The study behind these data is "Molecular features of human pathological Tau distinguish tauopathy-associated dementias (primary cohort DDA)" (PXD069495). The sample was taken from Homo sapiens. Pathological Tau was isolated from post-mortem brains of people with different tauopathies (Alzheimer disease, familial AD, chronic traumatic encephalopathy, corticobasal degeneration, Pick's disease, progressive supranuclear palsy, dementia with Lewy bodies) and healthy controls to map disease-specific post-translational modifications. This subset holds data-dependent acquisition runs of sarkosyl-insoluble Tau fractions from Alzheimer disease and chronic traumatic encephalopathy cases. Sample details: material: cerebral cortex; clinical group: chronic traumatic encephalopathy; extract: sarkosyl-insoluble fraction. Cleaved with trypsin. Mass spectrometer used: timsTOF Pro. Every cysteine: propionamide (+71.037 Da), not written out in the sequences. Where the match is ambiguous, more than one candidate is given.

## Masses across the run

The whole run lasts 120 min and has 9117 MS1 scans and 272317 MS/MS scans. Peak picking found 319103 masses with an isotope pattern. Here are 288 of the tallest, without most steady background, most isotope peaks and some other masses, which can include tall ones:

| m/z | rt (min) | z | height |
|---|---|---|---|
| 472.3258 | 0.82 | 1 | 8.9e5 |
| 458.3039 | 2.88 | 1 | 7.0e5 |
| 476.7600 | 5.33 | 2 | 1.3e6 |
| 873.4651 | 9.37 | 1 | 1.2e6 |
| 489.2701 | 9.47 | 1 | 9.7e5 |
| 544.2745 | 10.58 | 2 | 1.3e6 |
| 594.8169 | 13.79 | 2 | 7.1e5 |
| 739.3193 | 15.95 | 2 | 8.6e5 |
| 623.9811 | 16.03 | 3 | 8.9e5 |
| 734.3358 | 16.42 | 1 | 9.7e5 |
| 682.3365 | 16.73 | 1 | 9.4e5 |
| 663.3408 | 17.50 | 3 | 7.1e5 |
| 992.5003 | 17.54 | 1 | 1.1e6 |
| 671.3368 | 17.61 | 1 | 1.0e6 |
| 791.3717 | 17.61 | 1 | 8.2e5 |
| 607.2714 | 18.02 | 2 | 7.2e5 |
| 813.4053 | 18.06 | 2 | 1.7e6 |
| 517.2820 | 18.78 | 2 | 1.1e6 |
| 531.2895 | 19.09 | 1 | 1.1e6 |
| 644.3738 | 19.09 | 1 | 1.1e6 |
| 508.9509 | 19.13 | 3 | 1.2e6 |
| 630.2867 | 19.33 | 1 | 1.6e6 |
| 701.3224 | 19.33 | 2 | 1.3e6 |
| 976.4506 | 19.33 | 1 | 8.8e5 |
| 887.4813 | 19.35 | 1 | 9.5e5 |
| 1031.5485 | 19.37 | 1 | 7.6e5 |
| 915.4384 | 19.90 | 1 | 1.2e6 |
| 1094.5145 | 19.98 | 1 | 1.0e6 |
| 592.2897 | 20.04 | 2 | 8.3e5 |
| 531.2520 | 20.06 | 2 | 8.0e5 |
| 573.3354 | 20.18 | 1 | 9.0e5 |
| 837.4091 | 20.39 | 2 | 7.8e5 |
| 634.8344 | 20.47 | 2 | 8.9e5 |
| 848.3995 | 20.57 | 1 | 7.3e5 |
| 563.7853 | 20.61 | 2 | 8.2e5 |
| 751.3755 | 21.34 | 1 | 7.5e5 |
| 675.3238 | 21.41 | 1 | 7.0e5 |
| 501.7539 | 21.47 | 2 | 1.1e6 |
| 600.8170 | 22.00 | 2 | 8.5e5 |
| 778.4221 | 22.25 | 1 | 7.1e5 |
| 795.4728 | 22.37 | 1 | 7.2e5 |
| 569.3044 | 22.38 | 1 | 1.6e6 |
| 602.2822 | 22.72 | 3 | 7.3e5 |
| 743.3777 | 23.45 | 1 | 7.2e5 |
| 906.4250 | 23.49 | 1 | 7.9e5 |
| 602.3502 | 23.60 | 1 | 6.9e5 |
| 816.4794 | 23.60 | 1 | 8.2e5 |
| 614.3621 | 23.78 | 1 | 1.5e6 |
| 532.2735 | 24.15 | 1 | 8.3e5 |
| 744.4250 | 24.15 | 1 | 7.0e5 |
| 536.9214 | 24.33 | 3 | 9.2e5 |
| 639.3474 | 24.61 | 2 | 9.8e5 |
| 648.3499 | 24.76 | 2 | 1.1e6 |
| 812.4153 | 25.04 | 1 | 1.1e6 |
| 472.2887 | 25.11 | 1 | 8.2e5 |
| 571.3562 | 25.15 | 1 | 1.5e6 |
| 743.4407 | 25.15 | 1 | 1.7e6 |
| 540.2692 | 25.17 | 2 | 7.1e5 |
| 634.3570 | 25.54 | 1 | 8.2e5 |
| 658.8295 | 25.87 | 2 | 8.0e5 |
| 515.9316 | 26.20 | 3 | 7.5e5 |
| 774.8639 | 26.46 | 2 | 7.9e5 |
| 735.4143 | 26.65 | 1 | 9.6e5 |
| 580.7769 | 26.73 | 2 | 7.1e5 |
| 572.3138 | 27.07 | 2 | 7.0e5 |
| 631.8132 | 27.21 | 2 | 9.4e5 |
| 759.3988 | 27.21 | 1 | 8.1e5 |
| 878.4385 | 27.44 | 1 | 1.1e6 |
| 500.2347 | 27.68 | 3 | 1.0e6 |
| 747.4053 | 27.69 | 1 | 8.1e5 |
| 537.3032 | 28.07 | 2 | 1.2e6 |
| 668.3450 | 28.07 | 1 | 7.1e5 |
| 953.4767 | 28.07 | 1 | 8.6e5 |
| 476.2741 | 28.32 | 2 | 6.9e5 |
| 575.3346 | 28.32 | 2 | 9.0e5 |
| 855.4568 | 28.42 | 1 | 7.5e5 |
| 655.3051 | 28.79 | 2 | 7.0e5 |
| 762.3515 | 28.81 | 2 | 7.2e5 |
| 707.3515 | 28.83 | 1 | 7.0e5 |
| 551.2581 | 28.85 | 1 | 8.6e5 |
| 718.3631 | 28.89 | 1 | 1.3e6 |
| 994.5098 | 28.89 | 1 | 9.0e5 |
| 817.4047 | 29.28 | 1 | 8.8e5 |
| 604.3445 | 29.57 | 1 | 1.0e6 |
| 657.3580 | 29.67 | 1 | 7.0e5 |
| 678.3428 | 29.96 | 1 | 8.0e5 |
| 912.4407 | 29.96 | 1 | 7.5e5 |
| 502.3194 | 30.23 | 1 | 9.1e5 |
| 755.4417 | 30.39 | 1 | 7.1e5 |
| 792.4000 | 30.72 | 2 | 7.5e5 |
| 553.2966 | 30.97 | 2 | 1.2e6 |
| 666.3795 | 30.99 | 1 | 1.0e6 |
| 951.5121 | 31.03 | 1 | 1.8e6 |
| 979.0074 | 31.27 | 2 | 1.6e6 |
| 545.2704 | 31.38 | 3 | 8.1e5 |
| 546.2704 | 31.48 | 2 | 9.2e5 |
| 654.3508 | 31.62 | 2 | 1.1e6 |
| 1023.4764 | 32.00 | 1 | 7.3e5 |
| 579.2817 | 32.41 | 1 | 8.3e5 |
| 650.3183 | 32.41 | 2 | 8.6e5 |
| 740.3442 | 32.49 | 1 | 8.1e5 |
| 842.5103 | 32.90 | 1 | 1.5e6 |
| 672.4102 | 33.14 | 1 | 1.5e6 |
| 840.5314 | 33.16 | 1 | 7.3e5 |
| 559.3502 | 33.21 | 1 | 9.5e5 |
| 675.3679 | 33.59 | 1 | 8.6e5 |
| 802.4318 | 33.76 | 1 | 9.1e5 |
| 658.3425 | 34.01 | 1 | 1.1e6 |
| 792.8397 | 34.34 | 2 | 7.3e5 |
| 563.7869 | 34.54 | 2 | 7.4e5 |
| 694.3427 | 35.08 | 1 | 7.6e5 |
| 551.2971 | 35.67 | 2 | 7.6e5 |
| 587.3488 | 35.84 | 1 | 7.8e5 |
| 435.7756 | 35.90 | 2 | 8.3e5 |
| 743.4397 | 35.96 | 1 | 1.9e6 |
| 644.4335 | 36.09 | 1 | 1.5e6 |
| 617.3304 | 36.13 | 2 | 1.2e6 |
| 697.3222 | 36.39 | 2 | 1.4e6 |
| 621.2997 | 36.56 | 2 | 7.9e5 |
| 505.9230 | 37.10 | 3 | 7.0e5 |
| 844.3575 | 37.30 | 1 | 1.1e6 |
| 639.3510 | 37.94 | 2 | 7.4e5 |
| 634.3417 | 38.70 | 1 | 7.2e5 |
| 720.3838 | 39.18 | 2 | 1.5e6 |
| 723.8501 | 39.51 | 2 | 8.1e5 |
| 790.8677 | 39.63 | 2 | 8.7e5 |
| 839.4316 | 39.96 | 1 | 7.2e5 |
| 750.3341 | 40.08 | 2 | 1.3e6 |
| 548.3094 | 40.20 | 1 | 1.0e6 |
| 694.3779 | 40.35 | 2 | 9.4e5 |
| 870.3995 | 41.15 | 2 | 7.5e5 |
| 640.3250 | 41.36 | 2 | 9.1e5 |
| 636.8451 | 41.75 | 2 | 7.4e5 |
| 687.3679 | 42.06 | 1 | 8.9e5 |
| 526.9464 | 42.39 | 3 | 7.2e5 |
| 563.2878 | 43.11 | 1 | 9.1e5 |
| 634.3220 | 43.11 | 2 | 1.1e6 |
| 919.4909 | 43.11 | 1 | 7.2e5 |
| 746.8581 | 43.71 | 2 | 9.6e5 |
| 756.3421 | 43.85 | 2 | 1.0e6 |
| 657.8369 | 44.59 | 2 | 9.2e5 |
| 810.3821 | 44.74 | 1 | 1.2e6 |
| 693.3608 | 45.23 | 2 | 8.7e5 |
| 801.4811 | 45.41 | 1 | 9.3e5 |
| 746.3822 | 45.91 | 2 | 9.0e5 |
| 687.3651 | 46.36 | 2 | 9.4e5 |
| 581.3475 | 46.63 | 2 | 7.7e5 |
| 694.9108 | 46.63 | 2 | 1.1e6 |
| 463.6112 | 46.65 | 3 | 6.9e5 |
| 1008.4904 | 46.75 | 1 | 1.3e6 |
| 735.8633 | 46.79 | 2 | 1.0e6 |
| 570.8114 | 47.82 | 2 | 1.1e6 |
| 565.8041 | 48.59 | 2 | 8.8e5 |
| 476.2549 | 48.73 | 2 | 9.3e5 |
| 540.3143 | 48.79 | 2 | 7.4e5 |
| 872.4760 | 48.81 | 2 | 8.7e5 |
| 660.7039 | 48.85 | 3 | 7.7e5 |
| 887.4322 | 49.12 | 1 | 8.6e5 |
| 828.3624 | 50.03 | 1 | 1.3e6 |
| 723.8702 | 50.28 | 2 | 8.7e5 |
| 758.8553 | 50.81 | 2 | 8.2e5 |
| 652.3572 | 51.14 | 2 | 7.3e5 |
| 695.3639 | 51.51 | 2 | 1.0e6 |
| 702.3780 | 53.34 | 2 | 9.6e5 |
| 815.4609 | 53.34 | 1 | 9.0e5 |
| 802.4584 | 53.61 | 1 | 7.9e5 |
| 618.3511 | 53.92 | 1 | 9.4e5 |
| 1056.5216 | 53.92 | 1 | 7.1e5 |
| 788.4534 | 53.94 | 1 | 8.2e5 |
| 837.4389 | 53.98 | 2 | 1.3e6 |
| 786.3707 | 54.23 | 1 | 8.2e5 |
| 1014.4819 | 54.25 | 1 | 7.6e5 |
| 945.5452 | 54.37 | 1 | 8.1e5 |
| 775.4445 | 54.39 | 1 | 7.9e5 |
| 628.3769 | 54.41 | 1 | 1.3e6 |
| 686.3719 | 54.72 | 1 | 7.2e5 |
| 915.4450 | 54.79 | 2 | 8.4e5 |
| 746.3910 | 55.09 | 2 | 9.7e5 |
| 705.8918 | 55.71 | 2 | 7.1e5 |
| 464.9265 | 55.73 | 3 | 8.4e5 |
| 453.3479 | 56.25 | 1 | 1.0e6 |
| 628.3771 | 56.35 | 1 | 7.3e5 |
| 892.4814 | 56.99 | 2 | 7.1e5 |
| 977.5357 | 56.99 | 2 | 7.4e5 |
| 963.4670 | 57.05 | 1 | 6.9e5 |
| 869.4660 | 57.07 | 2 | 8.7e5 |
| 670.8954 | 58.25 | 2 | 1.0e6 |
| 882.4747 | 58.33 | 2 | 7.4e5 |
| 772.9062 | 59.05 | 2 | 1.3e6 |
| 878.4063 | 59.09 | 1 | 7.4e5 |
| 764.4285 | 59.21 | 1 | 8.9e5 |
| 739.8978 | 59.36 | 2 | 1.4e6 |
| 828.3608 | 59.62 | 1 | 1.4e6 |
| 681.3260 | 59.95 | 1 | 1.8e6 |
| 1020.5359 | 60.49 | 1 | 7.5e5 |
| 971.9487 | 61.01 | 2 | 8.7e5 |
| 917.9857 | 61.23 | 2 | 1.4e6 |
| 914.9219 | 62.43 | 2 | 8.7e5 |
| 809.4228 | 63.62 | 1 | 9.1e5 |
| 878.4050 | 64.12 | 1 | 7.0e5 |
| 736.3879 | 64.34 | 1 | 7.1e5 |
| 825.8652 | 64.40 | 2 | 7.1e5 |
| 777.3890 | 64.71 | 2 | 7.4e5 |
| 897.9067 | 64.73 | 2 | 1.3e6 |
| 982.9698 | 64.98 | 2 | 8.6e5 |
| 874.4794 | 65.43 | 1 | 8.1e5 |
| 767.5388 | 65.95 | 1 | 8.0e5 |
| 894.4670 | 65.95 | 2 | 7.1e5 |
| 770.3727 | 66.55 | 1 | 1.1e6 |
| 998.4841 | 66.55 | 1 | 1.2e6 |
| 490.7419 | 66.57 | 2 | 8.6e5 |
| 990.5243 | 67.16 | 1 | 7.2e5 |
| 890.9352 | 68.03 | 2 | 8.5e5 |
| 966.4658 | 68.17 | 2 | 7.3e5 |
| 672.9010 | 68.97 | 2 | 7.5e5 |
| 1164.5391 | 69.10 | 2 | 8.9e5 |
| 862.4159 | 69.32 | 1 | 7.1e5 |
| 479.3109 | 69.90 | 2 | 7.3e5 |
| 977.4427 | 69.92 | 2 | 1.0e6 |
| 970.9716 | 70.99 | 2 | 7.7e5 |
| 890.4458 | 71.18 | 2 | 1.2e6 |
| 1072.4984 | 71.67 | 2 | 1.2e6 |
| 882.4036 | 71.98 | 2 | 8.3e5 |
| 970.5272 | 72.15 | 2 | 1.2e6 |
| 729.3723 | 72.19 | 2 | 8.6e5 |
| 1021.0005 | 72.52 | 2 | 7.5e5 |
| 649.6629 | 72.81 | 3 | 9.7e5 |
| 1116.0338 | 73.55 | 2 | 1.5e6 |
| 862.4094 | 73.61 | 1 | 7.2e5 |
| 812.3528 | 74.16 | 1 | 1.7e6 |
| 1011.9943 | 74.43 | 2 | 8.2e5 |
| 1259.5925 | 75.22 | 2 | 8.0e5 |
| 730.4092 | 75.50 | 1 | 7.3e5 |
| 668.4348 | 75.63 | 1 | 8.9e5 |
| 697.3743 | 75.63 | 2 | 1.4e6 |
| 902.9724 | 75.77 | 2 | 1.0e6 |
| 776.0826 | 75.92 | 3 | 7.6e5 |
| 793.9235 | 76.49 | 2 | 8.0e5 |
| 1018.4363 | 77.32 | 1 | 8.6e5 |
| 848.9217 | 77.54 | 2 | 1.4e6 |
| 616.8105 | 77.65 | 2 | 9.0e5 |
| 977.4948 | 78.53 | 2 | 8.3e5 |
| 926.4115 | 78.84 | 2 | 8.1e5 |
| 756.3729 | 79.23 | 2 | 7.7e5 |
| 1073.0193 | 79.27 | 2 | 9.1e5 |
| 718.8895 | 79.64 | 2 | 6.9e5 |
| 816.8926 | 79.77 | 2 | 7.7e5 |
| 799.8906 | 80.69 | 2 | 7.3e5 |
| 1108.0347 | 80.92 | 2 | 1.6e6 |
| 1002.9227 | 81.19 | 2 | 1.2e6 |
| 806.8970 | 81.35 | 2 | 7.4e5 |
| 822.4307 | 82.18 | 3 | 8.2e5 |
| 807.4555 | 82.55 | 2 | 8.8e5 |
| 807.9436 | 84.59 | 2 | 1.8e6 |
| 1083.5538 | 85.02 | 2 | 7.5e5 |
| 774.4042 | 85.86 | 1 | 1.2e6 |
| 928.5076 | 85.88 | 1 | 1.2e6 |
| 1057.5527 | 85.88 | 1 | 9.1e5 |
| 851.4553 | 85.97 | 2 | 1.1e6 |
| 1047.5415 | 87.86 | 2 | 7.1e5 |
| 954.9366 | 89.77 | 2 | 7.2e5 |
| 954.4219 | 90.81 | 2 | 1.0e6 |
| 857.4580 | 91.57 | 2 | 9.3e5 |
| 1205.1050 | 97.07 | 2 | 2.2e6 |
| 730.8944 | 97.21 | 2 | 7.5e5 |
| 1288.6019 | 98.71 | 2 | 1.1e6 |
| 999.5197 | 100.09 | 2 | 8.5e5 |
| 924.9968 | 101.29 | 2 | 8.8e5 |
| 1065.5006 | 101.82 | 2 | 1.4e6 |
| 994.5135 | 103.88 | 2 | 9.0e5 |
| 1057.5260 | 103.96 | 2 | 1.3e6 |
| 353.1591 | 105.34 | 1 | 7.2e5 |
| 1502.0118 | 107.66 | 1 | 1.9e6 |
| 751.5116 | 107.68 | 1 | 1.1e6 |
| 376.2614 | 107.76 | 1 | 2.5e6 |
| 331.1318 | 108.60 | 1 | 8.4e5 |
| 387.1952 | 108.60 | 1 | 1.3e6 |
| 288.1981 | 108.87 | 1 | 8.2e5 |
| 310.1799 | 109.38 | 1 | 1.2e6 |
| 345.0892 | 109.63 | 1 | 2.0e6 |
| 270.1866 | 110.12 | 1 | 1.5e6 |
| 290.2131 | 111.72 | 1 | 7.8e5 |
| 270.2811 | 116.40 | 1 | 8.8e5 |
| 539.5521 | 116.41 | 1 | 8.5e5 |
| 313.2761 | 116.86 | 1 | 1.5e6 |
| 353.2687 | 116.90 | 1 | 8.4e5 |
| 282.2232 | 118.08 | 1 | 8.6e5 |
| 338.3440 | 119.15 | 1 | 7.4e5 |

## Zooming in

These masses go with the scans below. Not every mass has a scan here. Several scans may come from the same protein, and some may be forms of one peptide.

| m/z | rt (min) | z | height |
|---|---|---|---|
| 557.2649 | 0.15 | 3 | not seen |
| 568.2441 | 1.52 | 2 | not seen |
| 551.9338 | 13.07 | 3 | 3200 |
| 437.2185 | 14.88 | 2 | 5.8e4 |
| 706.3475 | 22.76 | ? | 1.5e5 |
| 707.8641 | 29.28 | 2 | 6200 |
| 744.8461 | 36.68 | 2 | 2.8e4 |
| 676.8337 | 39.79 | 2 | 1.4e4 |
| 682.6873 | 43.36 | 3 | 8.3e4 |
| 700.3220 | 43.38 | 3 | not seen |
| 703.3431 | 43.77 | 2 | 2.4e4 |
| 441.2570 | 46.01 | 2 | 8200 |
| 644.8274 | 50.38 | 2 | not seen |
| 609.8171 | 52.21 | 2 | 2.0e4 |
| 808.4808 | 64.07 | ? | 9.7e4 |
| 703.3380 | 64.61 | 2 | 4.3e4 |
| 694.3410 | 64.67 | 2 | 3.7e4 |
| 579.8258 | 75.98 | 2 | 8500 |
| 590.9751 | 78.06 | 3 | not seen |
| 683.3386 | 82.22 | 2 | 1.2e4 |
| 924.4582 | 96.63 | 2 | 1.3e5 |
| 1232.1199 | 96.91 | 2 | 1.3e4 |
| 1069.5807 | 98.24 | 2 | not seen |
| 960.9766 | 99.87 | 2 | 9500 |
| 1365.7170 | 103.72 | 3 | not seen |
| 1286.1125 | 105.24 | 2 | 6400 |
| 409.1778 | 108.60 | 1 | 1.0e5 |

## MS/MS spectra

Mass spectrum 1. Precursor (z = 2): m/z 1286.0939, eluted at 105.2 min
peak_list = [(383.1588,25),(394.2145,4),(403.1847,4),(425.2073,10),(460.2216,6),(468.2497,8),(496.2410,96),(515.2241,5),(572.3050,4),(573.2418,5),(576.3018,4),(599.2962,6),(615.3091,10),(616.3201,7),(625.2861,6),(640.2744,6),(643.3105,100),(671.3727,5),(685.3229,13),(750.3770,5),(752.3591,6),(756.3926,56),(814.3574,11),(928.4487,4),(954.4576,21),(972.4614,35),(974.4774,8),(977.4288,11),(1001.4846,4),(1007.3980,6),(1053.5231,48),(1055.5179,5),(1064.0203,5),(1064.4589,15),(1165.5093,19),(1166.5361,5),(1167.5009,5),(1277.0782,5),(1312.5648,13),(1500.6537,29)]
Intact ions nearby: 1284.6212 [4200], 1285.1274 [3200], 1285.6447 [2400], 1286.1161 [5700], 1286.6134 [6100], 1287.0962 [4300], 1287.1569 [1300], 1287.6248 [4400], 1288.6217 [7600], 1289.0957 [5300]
Fragment ions: b_4 at 383.16, int(DTVS) at 403.18, y_3 at 425.21, b_5 at 496.24, b_6 at 643.31, y_5 at 685.32, b_7 at 756.39, y_6 at 814.36, b_9-H2O at 954.46, b_9 at 972.46, y_7 at 977.43, b_10-H2O at 1053.52, y_8 at 1064.46, y_9 at 1165.51, p-H2O^2 at 1277.08, y_10 at 1312.56, y_12 at 1500.65
First choice: [Gln->pyro-Glu]-QAAELFLDTVSTFTSYELM[Oxidation]DYK
Reliability: secure
Not ruled out: none
Source protein: 26S proteasome non-ATPase regulatory subunit 6 (PSMD6, Q15008)

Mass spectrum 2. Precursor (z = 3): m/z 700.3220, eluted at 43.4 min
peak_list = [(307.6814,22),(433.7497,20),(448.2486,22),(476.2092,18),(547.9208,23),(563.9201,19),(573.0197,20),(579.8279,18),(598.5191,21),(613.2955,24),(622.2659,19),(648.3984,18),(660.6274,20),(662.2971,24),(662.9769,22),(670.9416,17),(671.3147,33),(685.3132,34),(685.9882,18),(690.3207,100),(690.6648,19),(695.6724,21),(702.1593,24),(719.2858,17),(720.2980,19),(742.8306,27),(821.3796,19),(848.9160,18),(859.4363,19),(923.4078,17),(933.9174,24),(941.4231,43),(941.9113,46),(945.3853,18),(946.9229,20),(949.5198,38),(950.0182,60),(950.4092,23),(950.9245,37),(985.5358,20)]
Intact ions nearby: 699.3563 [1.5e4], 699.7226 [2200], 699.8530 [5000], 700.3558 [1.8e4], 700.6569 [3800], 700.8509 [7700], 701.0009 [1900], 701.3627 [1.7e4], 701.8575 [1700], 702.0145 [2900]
Fragment ions: y_5-H2O^2 at 307.68, y_13^2 at 821.38, y_15-NH3^2 at 941.42
First choice: SIQEIQELDKDDESLRK with an iron(III) ion in place of three protons (+52.911 Da); the site is not settled
Reliability: uncertain
Not ruled out: none
Source protein: Rho GDP-dissociation inhibitor 1 (ARHGDIA, P52565), if the peptide is right

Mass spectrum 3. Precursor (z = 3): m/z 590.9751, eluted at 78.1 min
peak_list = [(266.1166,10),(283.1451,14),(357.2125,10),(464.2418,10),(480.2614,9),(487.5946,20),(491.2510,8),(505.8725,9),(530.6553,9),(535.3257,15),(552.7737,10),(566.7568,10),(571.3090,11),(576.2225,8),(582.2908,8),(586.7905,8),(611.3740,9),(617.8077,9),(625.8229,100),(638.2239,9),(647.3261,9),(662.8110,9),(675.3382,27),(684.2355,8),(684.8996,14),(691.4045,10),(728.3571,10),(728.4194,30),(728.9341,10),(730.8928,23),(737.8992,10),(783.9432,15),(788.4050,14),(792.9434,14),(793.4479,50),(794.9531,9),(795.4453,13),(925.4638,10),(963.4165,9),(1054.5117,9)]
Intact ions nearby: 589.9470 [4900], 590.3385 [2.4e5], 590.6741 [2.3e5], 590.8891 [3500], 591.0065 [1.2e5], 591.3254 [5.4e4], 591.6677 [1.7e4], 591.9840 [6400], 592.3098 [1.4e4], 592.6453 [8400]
Fragment ions: a_2 at 283.15, y_12^3 at 487.59, y_10^2 at 625.82, y_5 at 675.34, y_12^2 at 730.89, y_6 at 788.41, y_7 at 925.46, y_8 at 1054.51
First choice: YFPIPVEHLEEEIR
Reliability: probable
Not ruled out: none
Source protein: Receptor-type tyrosine-protein phosphatase epsilon (PTPRE, P23469)

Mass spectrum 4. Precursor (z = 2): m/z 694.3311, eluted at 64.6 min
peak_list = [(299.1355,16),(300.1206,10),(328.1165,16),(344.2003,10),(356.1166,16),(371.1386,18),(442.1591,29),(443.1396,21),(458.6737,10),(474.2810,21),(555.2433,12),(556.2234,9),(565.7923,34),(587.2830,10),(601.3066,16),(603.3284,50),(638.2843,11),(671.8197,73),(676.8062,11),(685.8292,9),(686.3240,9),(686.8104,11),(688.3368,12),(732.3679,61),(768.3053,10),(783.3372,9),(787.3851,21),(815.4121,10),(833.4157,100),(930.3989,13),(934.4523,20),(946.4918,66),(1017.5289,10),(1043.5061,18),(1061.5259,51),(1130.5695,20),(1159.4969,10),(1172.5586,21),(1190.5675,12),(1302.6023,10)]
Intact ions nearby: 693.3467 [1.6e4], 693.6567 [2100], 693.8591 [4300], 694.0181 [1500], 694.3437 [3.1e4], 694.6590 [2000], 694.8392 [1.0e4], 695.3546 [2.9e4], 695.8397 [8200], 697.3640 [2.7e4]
Fragment ions: a_3 at 299.14, int(T[Dehydrated]ED) at 328.12, b_4 at 442.16, y_3 at 474.28, b_5 at 555.24, y_9-NH3^2 at 587.28, y_4 at 603.33, b_6-H2O at 638.28, y_5 at 732.37, b_7-NH3 at 768.31, y_6-H2O at 815.41, y_6 at 833.42, y_7 at 946.49, y_8-H2O at 1043.51, y_8 at 1061.53, y_9-H2O at 1172.56, y_9 at 1190.57
First choice: NT[Dehydrated]EDLTEEWLR
Reliability: favoured
Not ruled out: NTE[Dehydrated]DLTEEWLR (outside chance)
The site of the modification is ambiguous.
Source protein: Glia maturation factor beta (GMFB, P60983)

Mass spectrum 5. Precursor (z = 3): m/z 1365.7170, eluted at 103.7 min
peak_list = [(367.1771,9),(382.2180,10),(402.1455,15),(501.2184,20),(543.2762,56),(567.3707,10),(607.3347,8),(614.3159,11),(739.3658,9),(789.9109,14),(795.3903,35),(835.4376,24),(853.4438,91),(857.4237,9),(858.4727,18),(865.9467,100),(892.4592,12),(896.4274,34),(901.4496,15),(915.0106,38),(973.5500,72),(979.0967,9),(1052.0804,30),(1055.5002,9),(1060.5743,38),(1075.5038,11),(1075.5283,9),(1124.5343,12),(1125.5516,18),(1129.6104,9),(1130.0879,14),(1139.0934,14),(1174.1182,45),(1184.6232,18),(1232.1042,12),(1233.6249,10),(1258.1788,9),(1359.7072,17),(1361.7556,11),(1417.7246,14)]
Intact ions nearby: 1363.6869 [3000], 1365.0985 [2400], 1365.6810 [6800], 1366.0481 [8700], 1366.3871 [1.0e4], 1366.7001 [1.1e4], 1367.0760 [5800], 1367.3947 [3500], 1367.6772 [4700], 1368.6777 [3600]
Fragment ions: b_6 at 543.28, y_7 at 795.39, b_9-H2O at 835.44, b_9 at 853.44, y_16-NH3^2 at 857.42, y_16^2 at 865.95, y_17-H2O^2 at 892.46, y_8 at 896.43, y_17^2 at 901.45, y_20^2 at 1075.53, y_10 at 1124.53, y_23^2 at 1232.10, p-H2O^3 at 1359.71, b_14 at 1361.76
First choice: VAVSADPNVPNVVVTGLTLVCSSAPGPLELDLTGDLESFK
Reliability: probable
Not ruled out: none
Source protein: Rho GDP-dissociation inhibitor 1 (ARHGDIA, P52565)

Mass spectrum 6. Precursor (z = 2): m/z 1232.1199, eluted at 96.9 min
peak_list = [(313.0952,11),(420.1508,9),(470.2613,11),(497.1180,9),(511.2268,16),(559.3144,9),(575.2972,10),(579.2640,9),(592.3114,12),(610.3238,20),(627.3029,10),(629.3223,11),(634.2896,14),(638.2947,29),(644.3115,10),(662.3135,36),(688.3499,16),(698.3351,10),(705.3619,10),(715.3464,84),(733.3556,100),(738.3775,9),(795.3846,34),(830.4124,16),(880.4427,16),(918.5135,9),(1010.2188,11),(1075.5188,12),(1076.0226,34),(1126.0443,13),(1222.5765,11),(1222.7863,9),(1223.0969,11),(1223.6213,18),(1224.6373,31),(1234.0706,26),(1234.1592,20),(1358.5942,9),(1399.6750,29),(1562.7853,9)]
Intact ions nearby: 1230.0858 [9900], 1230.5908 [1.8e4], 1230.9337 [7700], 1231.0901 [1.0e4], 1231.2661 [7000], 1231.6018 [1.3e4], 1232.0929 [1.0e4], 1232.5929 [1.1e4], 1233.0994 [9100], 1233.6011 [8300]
Fragment ions: b_5 at 575.30, y_11-H2O^2 at 610.32, b_6-H2O at 644.31, b_6 at 662.31, a_7 at 705.36, b_7-H2O at 715.35, b_7 at 733.36, y_6 at 738.38, y_7 at 795.38, b_8 at 830.41, y_20^2 at 1075.52, p-H2O^2 at 1223.10, p-NH3^2 at 1223.62
First choice: TLVCSSAPGPLELDLTGDLESFK
Reliability: favoured
Not ruled out: none
Source protein: Rho GDP-dissociation inhibitor 1 (ARHGDIA, P52565), if the peptide is right

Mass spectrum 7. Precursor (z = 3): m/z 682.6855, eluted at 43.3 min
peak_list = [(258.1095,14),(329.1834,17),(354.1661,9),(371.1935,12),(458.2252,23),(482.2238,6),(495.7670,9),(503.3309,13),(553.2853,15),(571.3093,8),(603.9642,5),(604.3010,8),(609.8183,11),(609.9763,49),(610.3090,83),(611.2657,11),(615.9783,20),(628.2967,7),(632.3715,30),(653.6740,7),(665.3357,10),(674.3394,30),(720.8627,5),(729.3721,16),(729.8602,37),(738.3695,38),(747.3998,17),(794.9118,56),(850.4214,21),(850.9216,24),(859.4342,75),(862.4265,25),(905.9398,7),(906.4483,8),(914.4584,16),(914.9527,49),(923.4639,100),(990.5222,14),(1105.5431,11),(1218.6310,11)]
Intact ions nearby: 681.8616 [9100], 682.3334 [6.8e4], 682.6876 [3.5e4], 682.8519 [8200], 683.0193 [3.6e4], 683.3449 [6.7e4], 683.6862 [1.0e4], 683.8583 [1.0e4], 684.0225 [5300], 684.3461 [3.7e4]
Fragment ions: int(QE) at 258.11, b_3 at 329.18, int(IQE) at 371.19, b_4 at 458.23, y_8^2 at 495.77, y_4 at 503.33, b_5 at 571.31, y_10^2 at 609.82, y_15^3 at 615.98, y_5 at 632.37, y_16^3 at 653.67, y_11-H2O^2 at 665.34, y_11^2 at 674.34, y_12-H2O^2 at 729.37, y_12-NH3^2 at 729.86, y_12^2 at 738.37, y_6 at 747.40, y_13^2 at 794.91, y_14-H2O^2 at 850.42, y_14-NH3^2 at 850.92, y_14^2 at 859.43, y_7 at 862.43, y_15-H2O^2 at 914.46, y_15-NH3^2 at 914.95, y_15^2 at 923.46, y_8 at 990.52, y_9 at 1105.54, y_10 at 1218.63
First choice: SIQEIQELDKDDESLRK
Reliability: secure
Not ruled out: none
Source protein: Rho GDP-dissociation inhibitor 1 (ARHGDIA, P52565)

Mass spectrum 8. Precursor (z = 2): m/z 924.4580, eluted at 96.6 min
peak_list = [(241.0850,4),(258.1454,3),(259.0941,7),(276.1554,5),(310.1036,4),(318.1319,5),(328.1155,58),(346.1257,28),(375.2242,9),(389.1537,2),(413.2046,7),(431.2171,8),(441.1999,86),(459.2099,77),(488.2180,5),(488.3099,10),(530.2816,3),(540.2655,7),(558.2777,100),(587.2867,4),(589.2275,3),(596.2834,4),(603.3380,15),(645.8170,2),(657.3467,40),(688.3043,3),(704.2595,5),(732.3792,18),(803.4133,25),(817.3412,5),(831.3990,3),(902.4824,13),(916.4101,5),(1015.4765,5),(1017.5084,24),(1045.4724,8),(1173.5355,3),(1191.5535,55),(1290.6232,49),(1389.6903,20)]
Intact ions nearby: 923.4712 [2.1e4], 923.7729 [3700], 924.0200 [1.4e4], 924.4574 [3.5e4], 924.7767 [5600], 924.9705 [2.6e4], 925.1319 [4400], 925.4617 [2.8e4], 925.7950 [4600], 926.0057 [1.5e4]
Fragment ions: b_2-H2O at 241.09, y_2-H2O at 258.15, b_2 at 259.09, y_2 at 276.16, a_3 at 318.13, b_3-H2O at 328.12, b_3 at 346.13, y_3 at 375.22, a_4 at 431.22, b_4-H2O at 441.20, b_4 at 459.21, int(VVCD) at 488.22, y_4 at 488.31, a_5 at 530.28, b_5-H2O at 540.27, b_5 at 558.28, y_10-H2O^2 at 587.29, y_10^2 at 596.28, y_5 at 603.34, y_11^2 at 645.82, b_6 at 657.35, y_6 at 732.38, y_7 at 803.41, b_7 at 831.40, y_8 at 902.48, y_9 at 1017.51, b_9 at 1045.47, y_10-H2O at 1173.54, y_10 at 1191.55, y_11 at 1290.62, y_12 at 1389.69
First choice: [Acetyl]-SESLVVCDVAEDLVEK
Reliability: secure
Not ruled out: none
Source protein: Glia maturation factor beta (GMFB, P60983)

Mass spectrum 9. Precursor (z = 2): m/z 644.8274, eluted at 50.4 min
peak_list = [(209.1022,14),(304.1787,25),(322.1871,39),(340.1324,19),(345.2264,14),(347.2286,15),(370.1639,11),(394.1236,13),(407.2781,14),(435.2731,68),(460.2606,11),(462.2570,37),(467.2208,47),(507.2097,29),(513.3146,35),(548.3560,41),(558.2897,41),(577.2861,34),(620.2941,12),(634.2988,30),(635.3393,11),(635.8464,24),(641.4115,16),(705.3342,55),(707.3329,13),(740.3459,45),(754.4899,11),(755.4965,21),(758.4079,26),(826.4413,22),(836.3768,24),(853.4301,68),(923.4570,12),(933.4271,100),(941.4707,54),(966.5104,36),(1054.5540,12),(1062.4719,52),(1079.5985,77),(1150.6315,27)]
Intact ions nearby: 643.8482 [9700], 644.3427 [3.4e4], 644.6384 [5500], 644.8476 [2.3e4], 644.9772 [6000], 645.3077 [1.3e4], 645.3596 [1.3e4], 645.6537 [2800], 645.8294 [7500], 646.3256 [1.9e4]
Fragment ions: y_3 at 345.23, y_4 at 460.26, y_8^2 at 467.22, y_5 at 634.30, y_6 at 705.33, y_7 at 836.38, y_8 at 933.43, y_9 at 1062.47
First choice: IIEPMACDGLR
Reliability: secure
Not ruled out: none
Source protein: Plasma membrane calcium-transporting ATPase 3 (ATP2B3, Q16720)
Further peaks fit a co-eluting peptide: HALIIYDDLSK/2 at m/z 644.35, with b_2 at 209.10, b_3 at 322.19, y_3 at 347.23, b_4 at 435.27, y_4 at 462.26, b_5 at 548.36, y_5 at 577.29, y_6 at 740.35, b_7 at 826.44, y_7 at 853.43, b_8 at 941.47, y_8 at 966.51, b_9 at 1054.55, y_9 at 1079.60, y_10 at 1150.63

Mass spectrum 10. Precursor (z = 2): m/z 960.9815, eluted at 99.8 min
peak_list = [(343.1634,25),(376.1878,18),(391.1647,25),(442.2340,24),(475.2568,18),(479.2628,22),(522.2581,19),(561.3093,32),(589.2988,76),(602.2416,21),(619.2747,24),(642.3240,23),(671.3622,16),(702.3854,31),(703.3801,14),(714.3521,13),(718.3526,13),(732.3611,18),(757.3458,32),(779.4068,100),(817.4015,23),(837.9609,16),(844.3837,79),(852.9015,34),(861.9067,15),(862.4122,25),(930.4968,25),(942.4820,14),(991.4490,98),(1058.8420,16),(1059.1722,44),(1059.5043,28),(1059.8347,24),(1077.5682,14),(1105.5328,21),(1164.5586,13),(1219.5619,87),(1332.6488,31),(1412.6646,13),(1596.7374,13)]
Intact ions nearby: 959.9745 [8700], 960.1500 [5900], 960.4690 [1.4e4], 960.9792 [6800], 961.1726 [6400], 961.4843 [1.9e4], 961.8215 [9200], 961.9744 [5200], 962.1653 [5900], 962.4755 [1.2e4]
Fragment ions: int(VQD) at 343.16, int(DFI) at 376.19, int(QDF) at 391.16, b_4 at 442.23, y_4 at 479.26, b_5 at 589.30, y_5 at 642.32, b_6 at 702.39, y_6 at 757.35, b_7 at 817.40, y_7 at 844.38, y_14-H2O^2 at 852.90, y_14^2 at 861.91, y_14^2 13C at 862.41, b_8 at 930.50, y_8 at 991.45, b_9 at 1077.57, y_10 at 1219.56, y_11 at 1332.65
First choice: VVQDFIDIFSDYANFK
Reliability: secure
Not ruled out: none
Source protein: Receptor-type tyrosine-protein phosphatase epsilon (PTPRE, P23469)

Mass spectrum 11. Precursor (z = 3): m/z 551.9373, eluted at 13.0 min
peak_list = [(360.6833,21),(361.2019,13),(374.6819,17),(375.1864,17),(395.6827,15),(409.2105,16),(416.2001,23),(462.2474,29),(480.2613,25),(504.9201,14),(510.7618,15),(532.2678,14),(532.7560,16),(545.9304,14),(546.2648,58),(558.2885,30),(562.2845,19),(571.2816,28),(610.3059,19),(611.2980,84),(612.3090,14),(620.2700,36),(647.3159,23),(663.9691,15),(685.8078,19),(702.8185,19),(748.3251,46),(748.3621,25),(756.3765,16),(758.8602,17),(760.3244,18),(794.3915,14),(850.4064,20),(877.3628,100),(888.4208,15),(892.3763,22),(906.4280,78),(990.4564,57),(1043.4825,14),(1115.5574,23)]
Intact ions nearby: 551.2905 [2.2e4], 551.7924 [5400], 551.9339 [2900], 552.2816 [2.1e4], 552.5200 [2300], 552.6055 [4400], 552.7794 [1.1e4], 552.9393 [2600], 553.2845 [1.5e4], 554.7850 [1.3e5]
Fragment ions: b_3-H2O at 361.20, b_6^2 at 374.68, y_3 at 409.21, y_7-H2O^2 at 416.20, b_4-H2O at 462.25, b_4 at 480.26, p-H2O^3 at 545.93, y_4 at 546.26, b_5 at 611.30, y_5 at 647.32, b_6 at 748.36, y_13^2 at 758.86, b_8-H2O at 888.42, b_8 at 906.43, b_9-NH3 at 990.46, y_9 at 1043.48
First choice: HLQTMHGTTTHFDK
Reliability: secure
Not ruled out: none
Source protein: Receptor-type tyrosine-protein phosphatase epsilon (PTPRE, P23469)

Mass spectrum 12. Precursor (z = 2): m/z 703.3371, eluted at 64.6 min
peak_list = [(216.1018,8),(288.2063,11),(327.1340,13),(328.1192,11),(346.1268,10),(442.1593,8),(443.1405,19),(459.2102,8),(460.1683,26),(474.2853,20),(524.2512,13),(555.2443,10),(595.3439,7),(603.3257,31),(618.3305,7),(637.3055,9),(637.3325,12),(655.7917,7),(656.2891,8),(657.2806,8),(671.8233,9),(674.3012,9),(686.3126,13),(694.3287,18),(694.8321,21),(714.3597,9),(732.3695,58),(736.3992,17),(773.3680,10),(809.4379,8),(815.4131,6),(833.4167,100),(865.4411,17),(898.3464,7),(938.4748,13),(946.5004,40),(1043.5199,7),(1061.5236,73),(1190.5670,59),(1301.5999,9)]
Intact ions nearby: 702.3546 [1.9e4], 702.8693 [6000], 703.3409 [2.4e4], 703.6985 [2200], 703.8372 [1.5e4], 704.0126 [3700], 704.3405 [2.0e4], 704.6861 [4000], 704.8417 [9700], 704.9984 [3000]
Fragment ions: y_2 at 288.21, b_3-H2O at 327.13, int(TED) at 346.13, b_4-H2O at 442.16, b_4-NH3 at 443.14, int(TEDL) at 459.21, b_4 at 460.17, y_3 at 474.29, b_5-H2O at 555.24, y_4 at 603.33, y_10-H2O^2 at 637.31, b_6-H2O at 656.29, b_6-NH3 at 657.28, b_6 at 674.30, p-H2O^2 at 694.33, p-H2O^2 13C at 694.83, y_5-H2O at 714.36, y_5 at 732.37, y_6-H2O at 815.41, y_6 at 833.42, y_7 at 946.50, y_8-H2O at 1043.52, y_8 at 1061.52, y_9 at 1190.57
First choice: NTEDLTEEWLR
Reliability: secure
Not ruled out: none
Source protein: Glia maturation factor beta (GMFB, P60983)

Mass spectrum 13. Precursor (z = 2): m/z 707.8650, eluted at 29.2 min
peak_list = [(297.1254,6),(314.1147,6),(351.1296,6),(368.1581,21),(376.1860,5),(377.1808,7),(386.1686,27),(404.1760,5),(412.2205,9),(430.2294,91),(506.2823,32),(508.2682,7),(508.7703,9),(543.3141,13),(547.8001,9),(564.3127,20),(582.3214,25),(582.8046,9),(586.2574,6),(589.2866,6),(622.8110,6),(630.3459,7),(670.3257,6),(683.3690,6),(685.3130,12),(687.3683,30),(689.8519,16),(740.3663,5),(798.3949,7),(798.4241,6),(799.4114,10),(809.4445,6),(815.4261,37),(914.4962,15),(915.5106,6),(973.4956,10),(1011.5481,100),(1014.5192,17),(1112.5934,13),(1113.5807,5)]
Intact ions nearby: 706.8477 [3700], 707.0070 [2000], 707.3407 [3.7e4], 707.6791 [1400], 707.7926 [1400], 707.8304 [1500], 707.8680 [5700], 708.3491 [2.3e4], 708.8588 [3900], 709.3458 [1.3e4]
Fragment ions: a_5 at 376.19, b_5-H2O at 386.17, b_5 at 404.18, y_4-H2O at 412.22, y_4 at 430.23, y_10^2 at 506.28, y_5 at 543.31, y_11-H2O^2 at 547.80, int(PVQGSI) at 582.32, y_6 at 630.35, y_7 at 687.37, y_8-NH3 at 798.39, y_8 at 815.43, y_9 at 914.50, y_10 at 1011.55, y_11 at 1112.59
First choice: GSASTPVQGSIPEGK
Reliability: secure
Not ruled out: none
Source protein: Arf-GAP domain and FG repeat-containing protein 2 (AGFG2, O95081)

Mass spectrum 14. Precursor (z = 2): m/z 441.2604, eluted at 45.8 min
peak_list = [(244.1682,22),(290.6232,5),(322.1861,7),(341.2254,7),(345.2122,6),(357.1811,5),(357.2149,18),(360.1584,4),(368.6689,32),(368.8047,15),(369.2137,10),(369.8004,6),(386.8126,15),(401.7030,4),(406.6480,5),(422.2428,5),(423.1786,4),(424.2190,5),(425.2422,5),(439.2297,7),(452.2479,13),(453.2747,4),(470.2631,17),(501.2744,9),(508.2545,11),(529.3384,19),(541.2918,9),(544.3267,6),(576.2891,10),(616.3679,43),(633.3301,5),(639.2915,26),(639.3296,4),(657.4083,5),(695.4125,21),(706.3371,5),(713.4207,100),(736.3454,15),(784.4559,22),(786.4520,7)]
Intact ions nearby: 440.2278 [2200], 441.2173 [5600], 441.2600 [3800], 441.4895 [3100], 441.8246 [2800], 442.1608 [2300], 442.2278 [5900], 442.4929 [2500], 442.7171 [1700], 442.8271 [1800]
Fragment ions: y_2 at 244.17, y_3 at 345.21, y_7^2 at 357.21, int(PSAL) at 369.21, b_5 at 424.22, int(PSALT) at 470.26, y_5 at 529.34, y_6 at 616.37, y_7-H2O at 695.41, y_7 at 713.42, y_8 at 784.46
First choice: PAPSALTPK
Reliability: secure
Not ruled out: none
Source protein: Plasma membrane calcium-transporting ATPase 3 (ATP2B3, Q16720)

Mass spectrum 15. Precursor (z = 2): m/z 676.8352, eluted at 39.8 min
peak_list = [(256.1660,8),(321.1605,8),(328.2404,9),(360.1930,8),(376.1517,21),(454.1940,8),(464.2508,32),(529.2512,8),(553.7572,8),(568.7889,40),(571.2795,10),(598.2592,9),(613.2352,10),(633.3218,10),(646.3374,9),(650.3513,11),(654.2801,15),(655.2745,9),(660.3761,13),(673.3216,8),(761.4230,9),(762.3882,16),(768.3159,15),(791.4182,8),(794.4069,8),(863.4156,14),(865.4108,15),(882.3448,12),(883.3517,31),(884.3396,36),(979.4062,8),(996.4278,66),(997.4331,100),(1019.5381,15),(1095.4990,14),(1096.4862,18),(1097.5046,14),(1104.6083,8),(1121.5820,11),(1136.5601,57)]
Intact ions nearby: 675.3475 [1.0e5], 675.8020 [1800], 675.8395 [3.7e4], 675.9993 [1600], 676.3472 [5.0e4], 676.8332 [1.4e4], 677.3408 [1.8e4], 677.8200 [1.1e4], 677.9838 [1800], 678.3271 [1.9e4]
Fragment ions: y_6 at 762.39, y_9 at 1019.54
First choice: GCTGSLNMTLQR picked at isotope +1
Reliability: uncertain
Not ruled out: KEVDRACFGEK (outside chance)
More than one peptide fits the precursor and some of the fragments.
Source protein: PDZ and LIM domain protein 5 (PDLIM5, Q96HC4), if the peptide is right

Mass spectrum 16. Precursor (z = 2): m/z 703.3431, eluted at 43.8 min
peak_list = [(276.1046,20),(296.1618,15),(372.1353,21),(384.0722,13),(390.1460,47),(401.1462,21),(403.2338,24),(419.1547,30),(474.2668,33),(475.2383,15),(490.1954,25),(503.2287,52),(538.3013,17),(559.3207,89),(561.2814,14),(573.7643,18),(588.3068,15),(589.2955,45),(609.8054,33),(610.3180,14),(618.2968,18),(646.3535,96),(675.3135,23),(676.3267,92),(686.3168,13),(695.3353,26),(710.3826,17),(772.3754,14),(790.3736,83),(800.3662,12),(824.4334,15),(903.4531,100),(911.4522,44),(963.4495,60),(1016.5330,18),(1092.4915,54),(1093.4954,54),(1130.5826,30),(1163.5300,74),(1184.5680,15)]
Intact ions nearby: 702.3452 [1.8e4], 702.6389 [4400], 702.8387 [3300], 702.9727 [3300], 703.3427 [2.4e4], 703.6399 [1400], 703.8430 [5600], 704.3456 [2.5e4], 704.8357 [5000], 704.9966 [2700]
Fragment ions: b_2 at 276.10, b_3-H2O at 372.14, b_3 at 390.15, y_4 at 474.27, b_4 at 503.23, y_5 at 589.30, y_6 at 676.33, y_7 at 790.37, b_7-NH3 at 800.37, y_8 at 903.45, y_9 at 1016.53, y_10 at 1130.58
First choice: CTNILNSN[Deamidated]GELR
Reliability: probable
Not ruled out: none
Source protein: Plasma membrane calcium-transporting ATPase 3 (ATP2B3, Q16720)

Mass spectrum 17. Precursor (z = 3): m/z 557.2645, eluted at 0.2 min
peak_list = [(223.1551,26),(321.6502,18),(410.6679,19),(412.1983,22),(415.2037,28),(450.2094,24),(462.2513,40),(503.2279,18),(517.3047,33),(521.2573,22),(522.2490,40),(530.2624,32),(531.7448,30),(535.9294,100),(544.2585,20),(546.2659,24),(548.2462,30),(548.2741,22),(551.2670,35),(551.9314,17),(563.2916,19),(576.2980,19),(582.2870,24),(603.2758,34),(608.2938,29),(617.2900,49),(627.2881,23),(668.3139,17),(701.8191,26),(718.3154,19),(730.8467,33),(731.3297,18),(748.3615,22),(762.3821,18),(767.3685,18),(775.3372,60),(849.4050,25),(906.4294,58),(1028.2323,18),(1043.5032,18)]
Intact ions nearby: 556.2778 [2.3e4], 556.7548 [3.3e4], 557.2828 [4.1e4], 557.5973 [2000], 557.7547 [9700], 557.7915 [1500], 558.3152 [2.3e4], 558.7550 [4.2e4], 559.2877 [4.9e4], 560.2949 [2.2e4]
Relative to scan 11, the neutral mass is about 15.98 Da heavier. Shared peaks include scan 11's y_4 and y_9. Moved by the same mass: that scan's b_5 to 627.29.
Fragment ions: a_2 at 223.16, b_4-H2O at 462.25, b_9-H2O^2 at 503.23, y_9^2 at 522.25, p-CH4SO^3 at 535.93, y_4 at 546.27, p-H2O^3 at 551.27, b_5-CH4SO at 563.29, b_5 at 627.29, y_6-NH3 at 731.33, y_6 at 748.36, y_7 at 849.41, y_8 at 906.43, y_9 at 1043.50
First choice: HLQTM[Oxidation]HGTTTHFDK
Reliability: probable
Not ruled out: none
Source protein: Receptor-type tyrosine-protein phosphatase epsilon (PTPRE, P23469)

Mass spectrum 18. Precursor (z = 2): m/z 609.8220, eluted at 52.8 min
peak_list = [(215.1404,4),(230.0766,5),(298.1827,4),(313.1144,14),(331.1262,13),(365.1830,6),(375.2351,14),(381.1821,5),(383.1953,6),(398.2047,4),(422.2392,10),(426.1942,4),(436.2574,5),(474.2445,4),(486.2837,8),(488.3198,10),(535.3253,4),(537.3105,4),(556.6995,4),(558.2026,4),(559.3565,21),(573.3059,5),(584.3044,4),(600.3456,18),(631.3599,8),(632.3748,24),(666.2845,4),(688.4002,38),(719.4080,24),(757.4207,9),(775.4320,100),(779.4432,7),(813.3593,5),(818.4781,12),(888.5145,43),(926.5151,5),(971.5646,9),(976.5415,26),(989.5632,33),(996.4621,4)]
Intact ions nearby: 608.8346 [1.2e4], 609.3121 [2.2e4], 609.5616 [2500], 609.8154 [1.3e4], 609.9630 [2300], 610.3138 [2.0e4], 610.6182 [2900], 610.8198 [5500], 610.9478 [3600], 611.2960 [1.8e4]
Fragment ions: int(TL) at 215.14, b_2 at 230.08, b_3-H2O at 313.11, b_3 at 331.13, y_3 at 375.24, b_4-H2O at 426.19, y_9-H2O^2 at 486.28, y_4 at 488.32, y_5 at 559.36, y_6 at 688.40, y_7-H2O at 757.42, y_7 at 775.43, y_8 at 888.51, y_9 at 989.56
First choice: NDTLSEAISIR
Reliability: secure
Not ruled out: none
Source protein: Receptor-type tyrosine-protein phosphatase epsilon (PTPRE, P23469)

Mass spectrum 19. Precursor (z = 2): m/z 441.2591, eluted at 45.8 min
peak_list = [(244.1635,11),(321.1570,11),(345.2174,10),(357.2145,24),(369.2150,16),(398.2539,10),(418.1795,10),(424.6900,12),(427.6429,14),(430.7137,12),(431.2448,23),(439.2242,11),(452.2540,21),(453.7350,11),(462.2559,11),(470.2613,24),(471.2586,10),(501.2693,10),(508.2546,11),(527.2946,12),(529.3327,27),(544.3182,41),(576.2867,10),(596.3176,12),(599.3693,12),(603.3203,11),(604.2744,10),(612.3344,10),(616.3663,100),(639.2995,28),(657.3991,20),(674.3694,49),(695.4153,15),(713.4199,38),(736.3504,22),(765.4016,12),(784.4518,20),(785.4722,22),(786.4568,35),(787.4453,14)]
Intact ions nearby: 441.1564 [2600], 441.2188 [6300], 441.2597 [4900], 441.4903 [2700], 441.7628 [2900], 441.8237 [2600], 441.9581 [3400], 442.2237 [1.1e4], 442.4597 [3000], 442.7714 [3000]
Same precursor as scan 14 and at about the same time. The peaks in common include that scan's y_2, y_3, y_5, y_6, y_7, y_7^2 and y_8.
Fragment ions: y_2 at 244.16, y_3 at 345.22, y_7^2 at 357.21, int(PSAL) at 369.22, int(PSALT) at 470.26, y_5 at 529.33, y_6 at 616.37, y_7-H2O at 695.42, y_7 at 713.42, y_8 at 784.45
First choice: PAPSALTPK
Reliability: secure
Not ruled out: none
Source protein: Plasma membrane calcium-transporting ATPase 3 (ATP2B3, Q16720)

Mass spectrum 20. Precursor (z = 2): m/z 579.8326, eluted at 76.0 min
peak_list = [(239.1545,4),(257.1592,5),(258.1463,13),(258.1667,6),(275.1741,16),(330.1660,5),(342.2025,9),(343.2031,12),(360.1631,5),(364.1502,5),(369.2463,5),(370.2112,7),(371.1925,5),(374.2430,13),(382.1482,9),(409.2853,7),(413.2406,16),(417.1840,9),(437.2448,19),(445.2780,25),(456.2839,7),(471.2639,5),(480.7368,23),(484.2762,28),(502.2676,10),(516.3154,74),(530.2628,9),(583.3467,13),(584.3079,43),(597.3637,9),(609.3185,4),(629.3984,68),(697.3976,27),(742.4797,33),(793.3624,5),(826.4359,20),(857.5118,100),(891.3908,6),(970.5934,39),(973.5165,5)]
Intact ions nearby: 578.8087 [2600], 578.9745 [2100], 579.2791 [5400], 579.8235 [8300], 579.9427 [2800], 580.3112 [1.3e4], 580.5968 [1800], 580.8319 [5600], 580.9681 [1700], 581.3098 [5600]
Fragment ions: y_2-H2O at 257.16, y_2-NH3 at 258.15, y_2 at 275.17, int(IDL) at 342.20, int(AAVQ) at 370.21, y_3 at 374.24, int(DLIA) at 413.24, b_4 at 417.18, y_4 at 445.28, a_5 at 502.27, y_5 at 516.32, b_5 at 530.26, y_6 at 629.40, y_7 at 742.48, y_8 at 857.51, y_9 at 970.59
First choice: GMIDLIAAVQK
Reliability: secure
Not ruled out: none
Source protein: Receptor-type tyrosine-protein phosphatase epsilon (PTPRE, P23469)

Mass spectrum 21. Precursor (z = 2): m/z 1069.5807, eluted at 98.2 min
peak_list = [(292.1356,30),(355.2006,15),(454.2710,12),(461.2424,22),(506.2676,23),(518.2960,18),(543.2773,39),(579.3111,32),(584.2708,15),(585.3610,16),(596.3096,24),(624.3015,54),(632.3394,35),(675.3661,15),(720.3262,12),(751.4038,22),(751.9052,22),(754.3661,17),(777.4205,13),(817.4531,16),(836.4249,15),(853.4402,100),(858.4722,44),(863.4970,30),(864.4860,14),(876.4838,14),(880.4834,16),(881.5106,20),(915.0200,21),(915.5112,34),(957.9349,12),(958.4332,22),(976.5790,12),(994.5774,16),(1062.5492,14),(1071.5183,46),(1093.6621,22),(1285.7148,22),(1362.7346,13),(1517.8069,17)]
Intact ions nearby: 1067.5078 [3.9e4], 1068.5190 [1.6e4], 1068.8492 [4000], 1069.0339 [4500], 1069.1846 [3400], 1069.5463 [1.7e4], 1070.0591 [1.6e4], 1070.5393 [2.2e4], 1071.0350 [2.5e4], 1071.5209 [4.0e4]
Fragment ions: y_2 at 292.14, y_4 at 506.27, b_6 at 543.28, b_8 at 754.37, y_7 at 777.42, b_9-NH3 at 836.42, b_9 at 853.44, y_8-H2O at 858.47, y_8 at 876.48, y_12 at 1285.71
First choice: VAVSADPNVPNVVVTGLTLVC
Reliability: probable
Not ruled out: none
Source protein: Rho GDP-dissociation inhibitor 1 (ARHGDIA, P52565)

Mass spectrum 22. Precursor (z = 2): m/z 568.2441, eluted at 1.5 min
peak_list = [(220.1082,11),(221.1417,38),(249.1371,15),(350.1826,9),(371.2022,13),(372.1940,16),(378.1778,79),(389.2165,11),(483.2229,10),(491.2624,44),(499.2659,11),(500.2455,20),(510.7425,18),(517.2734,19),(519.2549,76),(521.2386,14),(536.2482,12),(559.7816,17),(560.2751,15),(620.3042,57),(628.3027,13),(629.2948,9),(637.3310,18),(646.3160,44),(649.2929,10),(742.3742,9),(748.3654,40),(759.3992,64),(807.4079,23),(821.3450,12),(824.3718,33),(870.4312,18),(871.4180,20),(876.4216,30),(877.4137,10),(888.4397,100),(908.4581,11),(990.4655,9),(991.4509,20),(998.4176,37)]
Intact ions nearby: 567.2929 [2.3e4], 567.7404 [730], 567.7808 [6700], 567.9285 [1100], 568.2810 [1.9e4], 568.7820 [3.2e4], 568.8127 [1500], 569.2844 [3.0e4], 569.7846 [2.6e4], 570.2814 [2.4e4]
Fragment ions: y_6 at 824.37, y_7 at 998.42
First choice: HCFECAQR
Reliability: probable
Not ruled out: none
Source protein: Arf-GAP domain and FG repeat-containing protein 2 (AGFG2, O95081)

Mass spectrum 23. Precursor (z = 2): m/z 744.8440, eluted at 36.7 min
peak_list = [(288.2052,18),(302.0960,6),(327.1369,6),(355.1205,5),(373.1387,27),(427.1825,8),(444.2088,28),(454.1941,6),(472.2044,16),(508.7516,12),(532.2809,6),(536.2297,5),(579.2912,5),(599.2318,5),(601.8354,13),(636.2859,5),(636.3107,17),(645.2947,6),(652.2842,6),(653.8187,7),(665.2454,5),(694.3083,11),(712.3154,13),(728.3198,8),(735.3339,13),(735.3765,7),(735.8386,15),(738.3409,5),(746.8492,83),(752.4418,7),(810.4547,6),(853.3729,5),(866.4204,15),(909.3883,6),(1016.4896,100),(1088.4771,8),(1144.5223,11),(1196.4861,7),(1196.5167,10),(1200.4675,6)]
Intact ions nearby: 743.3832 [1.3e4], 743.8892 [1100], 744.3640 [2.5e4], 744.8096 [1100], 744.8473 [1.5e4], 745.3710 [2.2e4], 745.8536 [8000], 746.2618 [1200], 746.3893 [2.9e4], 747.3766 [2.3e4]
Fragment ions: y_5 at 579.29, y_6 at 636.31, y_7 at 735.38, p-H2O^2 at 735.84, b_7 at 853.37, y_8 at 866.42, y_10 at 1144.52, b_11-NH3 at 1200.47
First choice: DKTDYMVGSYGPR
Reliability: probable
Not ruled out: none
Source protein: Rho GDP-dissociation inhibitor 1 (ARHGDIA, P52565)

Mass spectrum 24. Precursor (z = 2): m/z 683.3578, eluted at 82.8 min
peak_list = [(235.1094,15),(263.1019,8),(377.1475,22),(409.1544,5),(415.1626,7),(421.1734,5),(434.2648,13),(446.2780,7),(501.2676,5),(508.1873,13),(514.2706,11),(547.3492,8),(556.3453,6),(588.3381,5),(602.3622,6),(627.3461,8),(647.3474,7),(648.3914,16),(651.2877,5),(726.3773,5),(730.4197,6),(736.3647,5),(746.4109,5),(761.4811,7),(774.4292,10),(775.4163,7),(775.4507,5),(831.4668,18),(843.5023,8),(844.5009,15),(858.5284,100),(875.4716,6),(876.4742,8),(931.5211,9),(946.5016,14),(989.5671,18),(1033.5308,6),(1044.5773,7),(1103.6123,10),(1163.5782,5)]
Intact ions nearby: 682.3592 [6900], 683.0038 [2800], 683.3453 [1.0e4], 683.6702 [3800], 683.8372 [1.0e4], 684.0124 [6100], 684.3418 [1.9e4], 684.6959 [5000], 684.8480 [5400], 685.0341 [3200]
Fragment ions: a_2 at 235.11, b_2 at 263.10, b_3 at 377.15, y_4 at 434.26, b_4 at 508.19, y_5 at 547.35, y_6 at 648.39, y_7 at 761.48, y_8 at 858.53, y_9 at 989.57, y_10 at 1103.61
First choice: DFNMPLTISSLK
Reliability: secure
Not ruled out: none
Source protein: PDZ and LIM domain protein 5 (PDLIM5, Q96HC4)

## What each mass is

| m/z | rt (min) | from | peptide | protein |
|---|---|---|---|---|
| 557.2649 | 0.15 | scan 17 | HLQTM[Oxidation]HGTTTHFDK | PTPRE |
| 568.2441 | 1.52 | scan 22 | HCFECAQR | AGFG2 |
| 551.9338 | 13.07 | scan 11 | HLQTMHGTTTHFDK | PTPRE |
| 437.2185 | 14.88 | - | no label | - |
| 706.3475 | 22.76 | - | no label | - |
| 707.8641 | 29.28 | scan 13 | GSASTPVQGSIPEGK | AGFG2 |
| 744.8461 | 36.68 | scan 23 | DKTDYMVGSYGPR | ARHGDIA |
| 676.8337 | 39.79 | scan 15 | GCTGSLNMTLQR picked at isotope +1 (uncertain) | PDLIM5, if the peptide is right |
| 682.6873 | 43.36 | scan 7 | SIQEIQELDKDDESLRK | ARHGDIA |
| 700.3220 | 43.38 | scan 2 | SIQEIQELDKDDESLRK, carrying an iron(III) ion in place of three protons (+52.911 Da) at an undetermined site (only a guess) | ARHGDIA, if the peptide is right |
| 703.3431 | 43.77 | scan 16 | CTNILNSN[Deamidated]GELR | ATP2B3 |
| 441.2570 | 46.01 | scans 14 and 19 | PAPSALTPK | ATP2B3 |
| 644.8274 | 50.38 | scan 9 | IIEPMACDGLR | ATP2B3 |
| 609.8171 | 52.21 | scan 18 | NDTLSEAISIR | PTPRE |
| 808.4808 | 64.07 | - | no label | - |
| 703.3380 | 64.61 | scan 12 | NTEDLTEEWLR | GMFB |
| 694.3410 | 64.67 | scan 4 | NT[Dehydrated]EDLTEEWLR (site uncertain) | GMFB |
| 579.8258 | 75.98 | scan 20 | GMIDLIAAVQK | PTPRE |
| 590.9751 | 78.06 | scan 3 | YFPIPVEHLEEEIR | PTPRE |
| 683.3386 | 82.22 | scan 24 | DFNMPLTISSLK | PDLIM5 |
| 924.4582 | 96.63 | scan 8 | [Acetyl]-SESLVVCDVAEDLVEK | GMFB |
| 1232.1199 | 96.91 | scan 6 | TLVCSSAPGPLELDLTGDLESFK (uncertain) | ARHGDIA, if the peptide is right |
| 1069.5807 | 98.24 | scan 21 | VAVSADPNVPNVVVTGLTLVC | ARHGDIA |
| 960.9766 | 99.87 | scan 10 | VVQDFIDIFSDYANFK | PTPRE |
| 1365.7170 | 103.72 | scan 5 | VAVSADPNVPNVVVTGLTLVCSSAPGPLELDLTGDLESFK | ARHGDIA |
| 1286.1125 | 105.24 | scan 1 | [Gln->pyro-Glu]-QAAELFLDTVSTFTSYELM[Oxidation]DYK | PSMD6 |
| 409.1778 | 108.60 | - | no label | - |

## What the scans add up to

- Scans 3, 10, 11, 17, 18 and 20: 5 peptides of Receptor-type tyrosine-protein phosphatase epsilon (PTPRE, P23469). These scans cover residues 112-125, 410-423, 557-567, 606-616 and 685-700 of its 700 residues.
- Scans 4, 8 and 12: 2 peptides of Glia maturation factor beta (GMFB, P60983). These scans cover residues 2-17 and 125-135 of its 142 residues.
- Scans 5, 7, 21 and 23: 4 peptides of Rho GDP-dissociation inhibitor 1 (ARHGDIA, P52565). These scans cover residues 34-50, 59-98 and 140-152 of its 204 residues. Scans 2 and 6 may belong here too.
- Scans 9, 14, 16 and 19: 3 peptides of Plasma membrane calcium-transporting ATPase 3 (ATP2B3, Q16720). These scans cover residues 499-507, 609-620 and 634-644 of its 1220 residues.
- Scans 13 and 22: 2 peptides of Arf-GAP domain and FG repeat-containing protein 2 (AGFG2, O95081). These scans cover residues 46-53 and 159-173 of its 481 residues.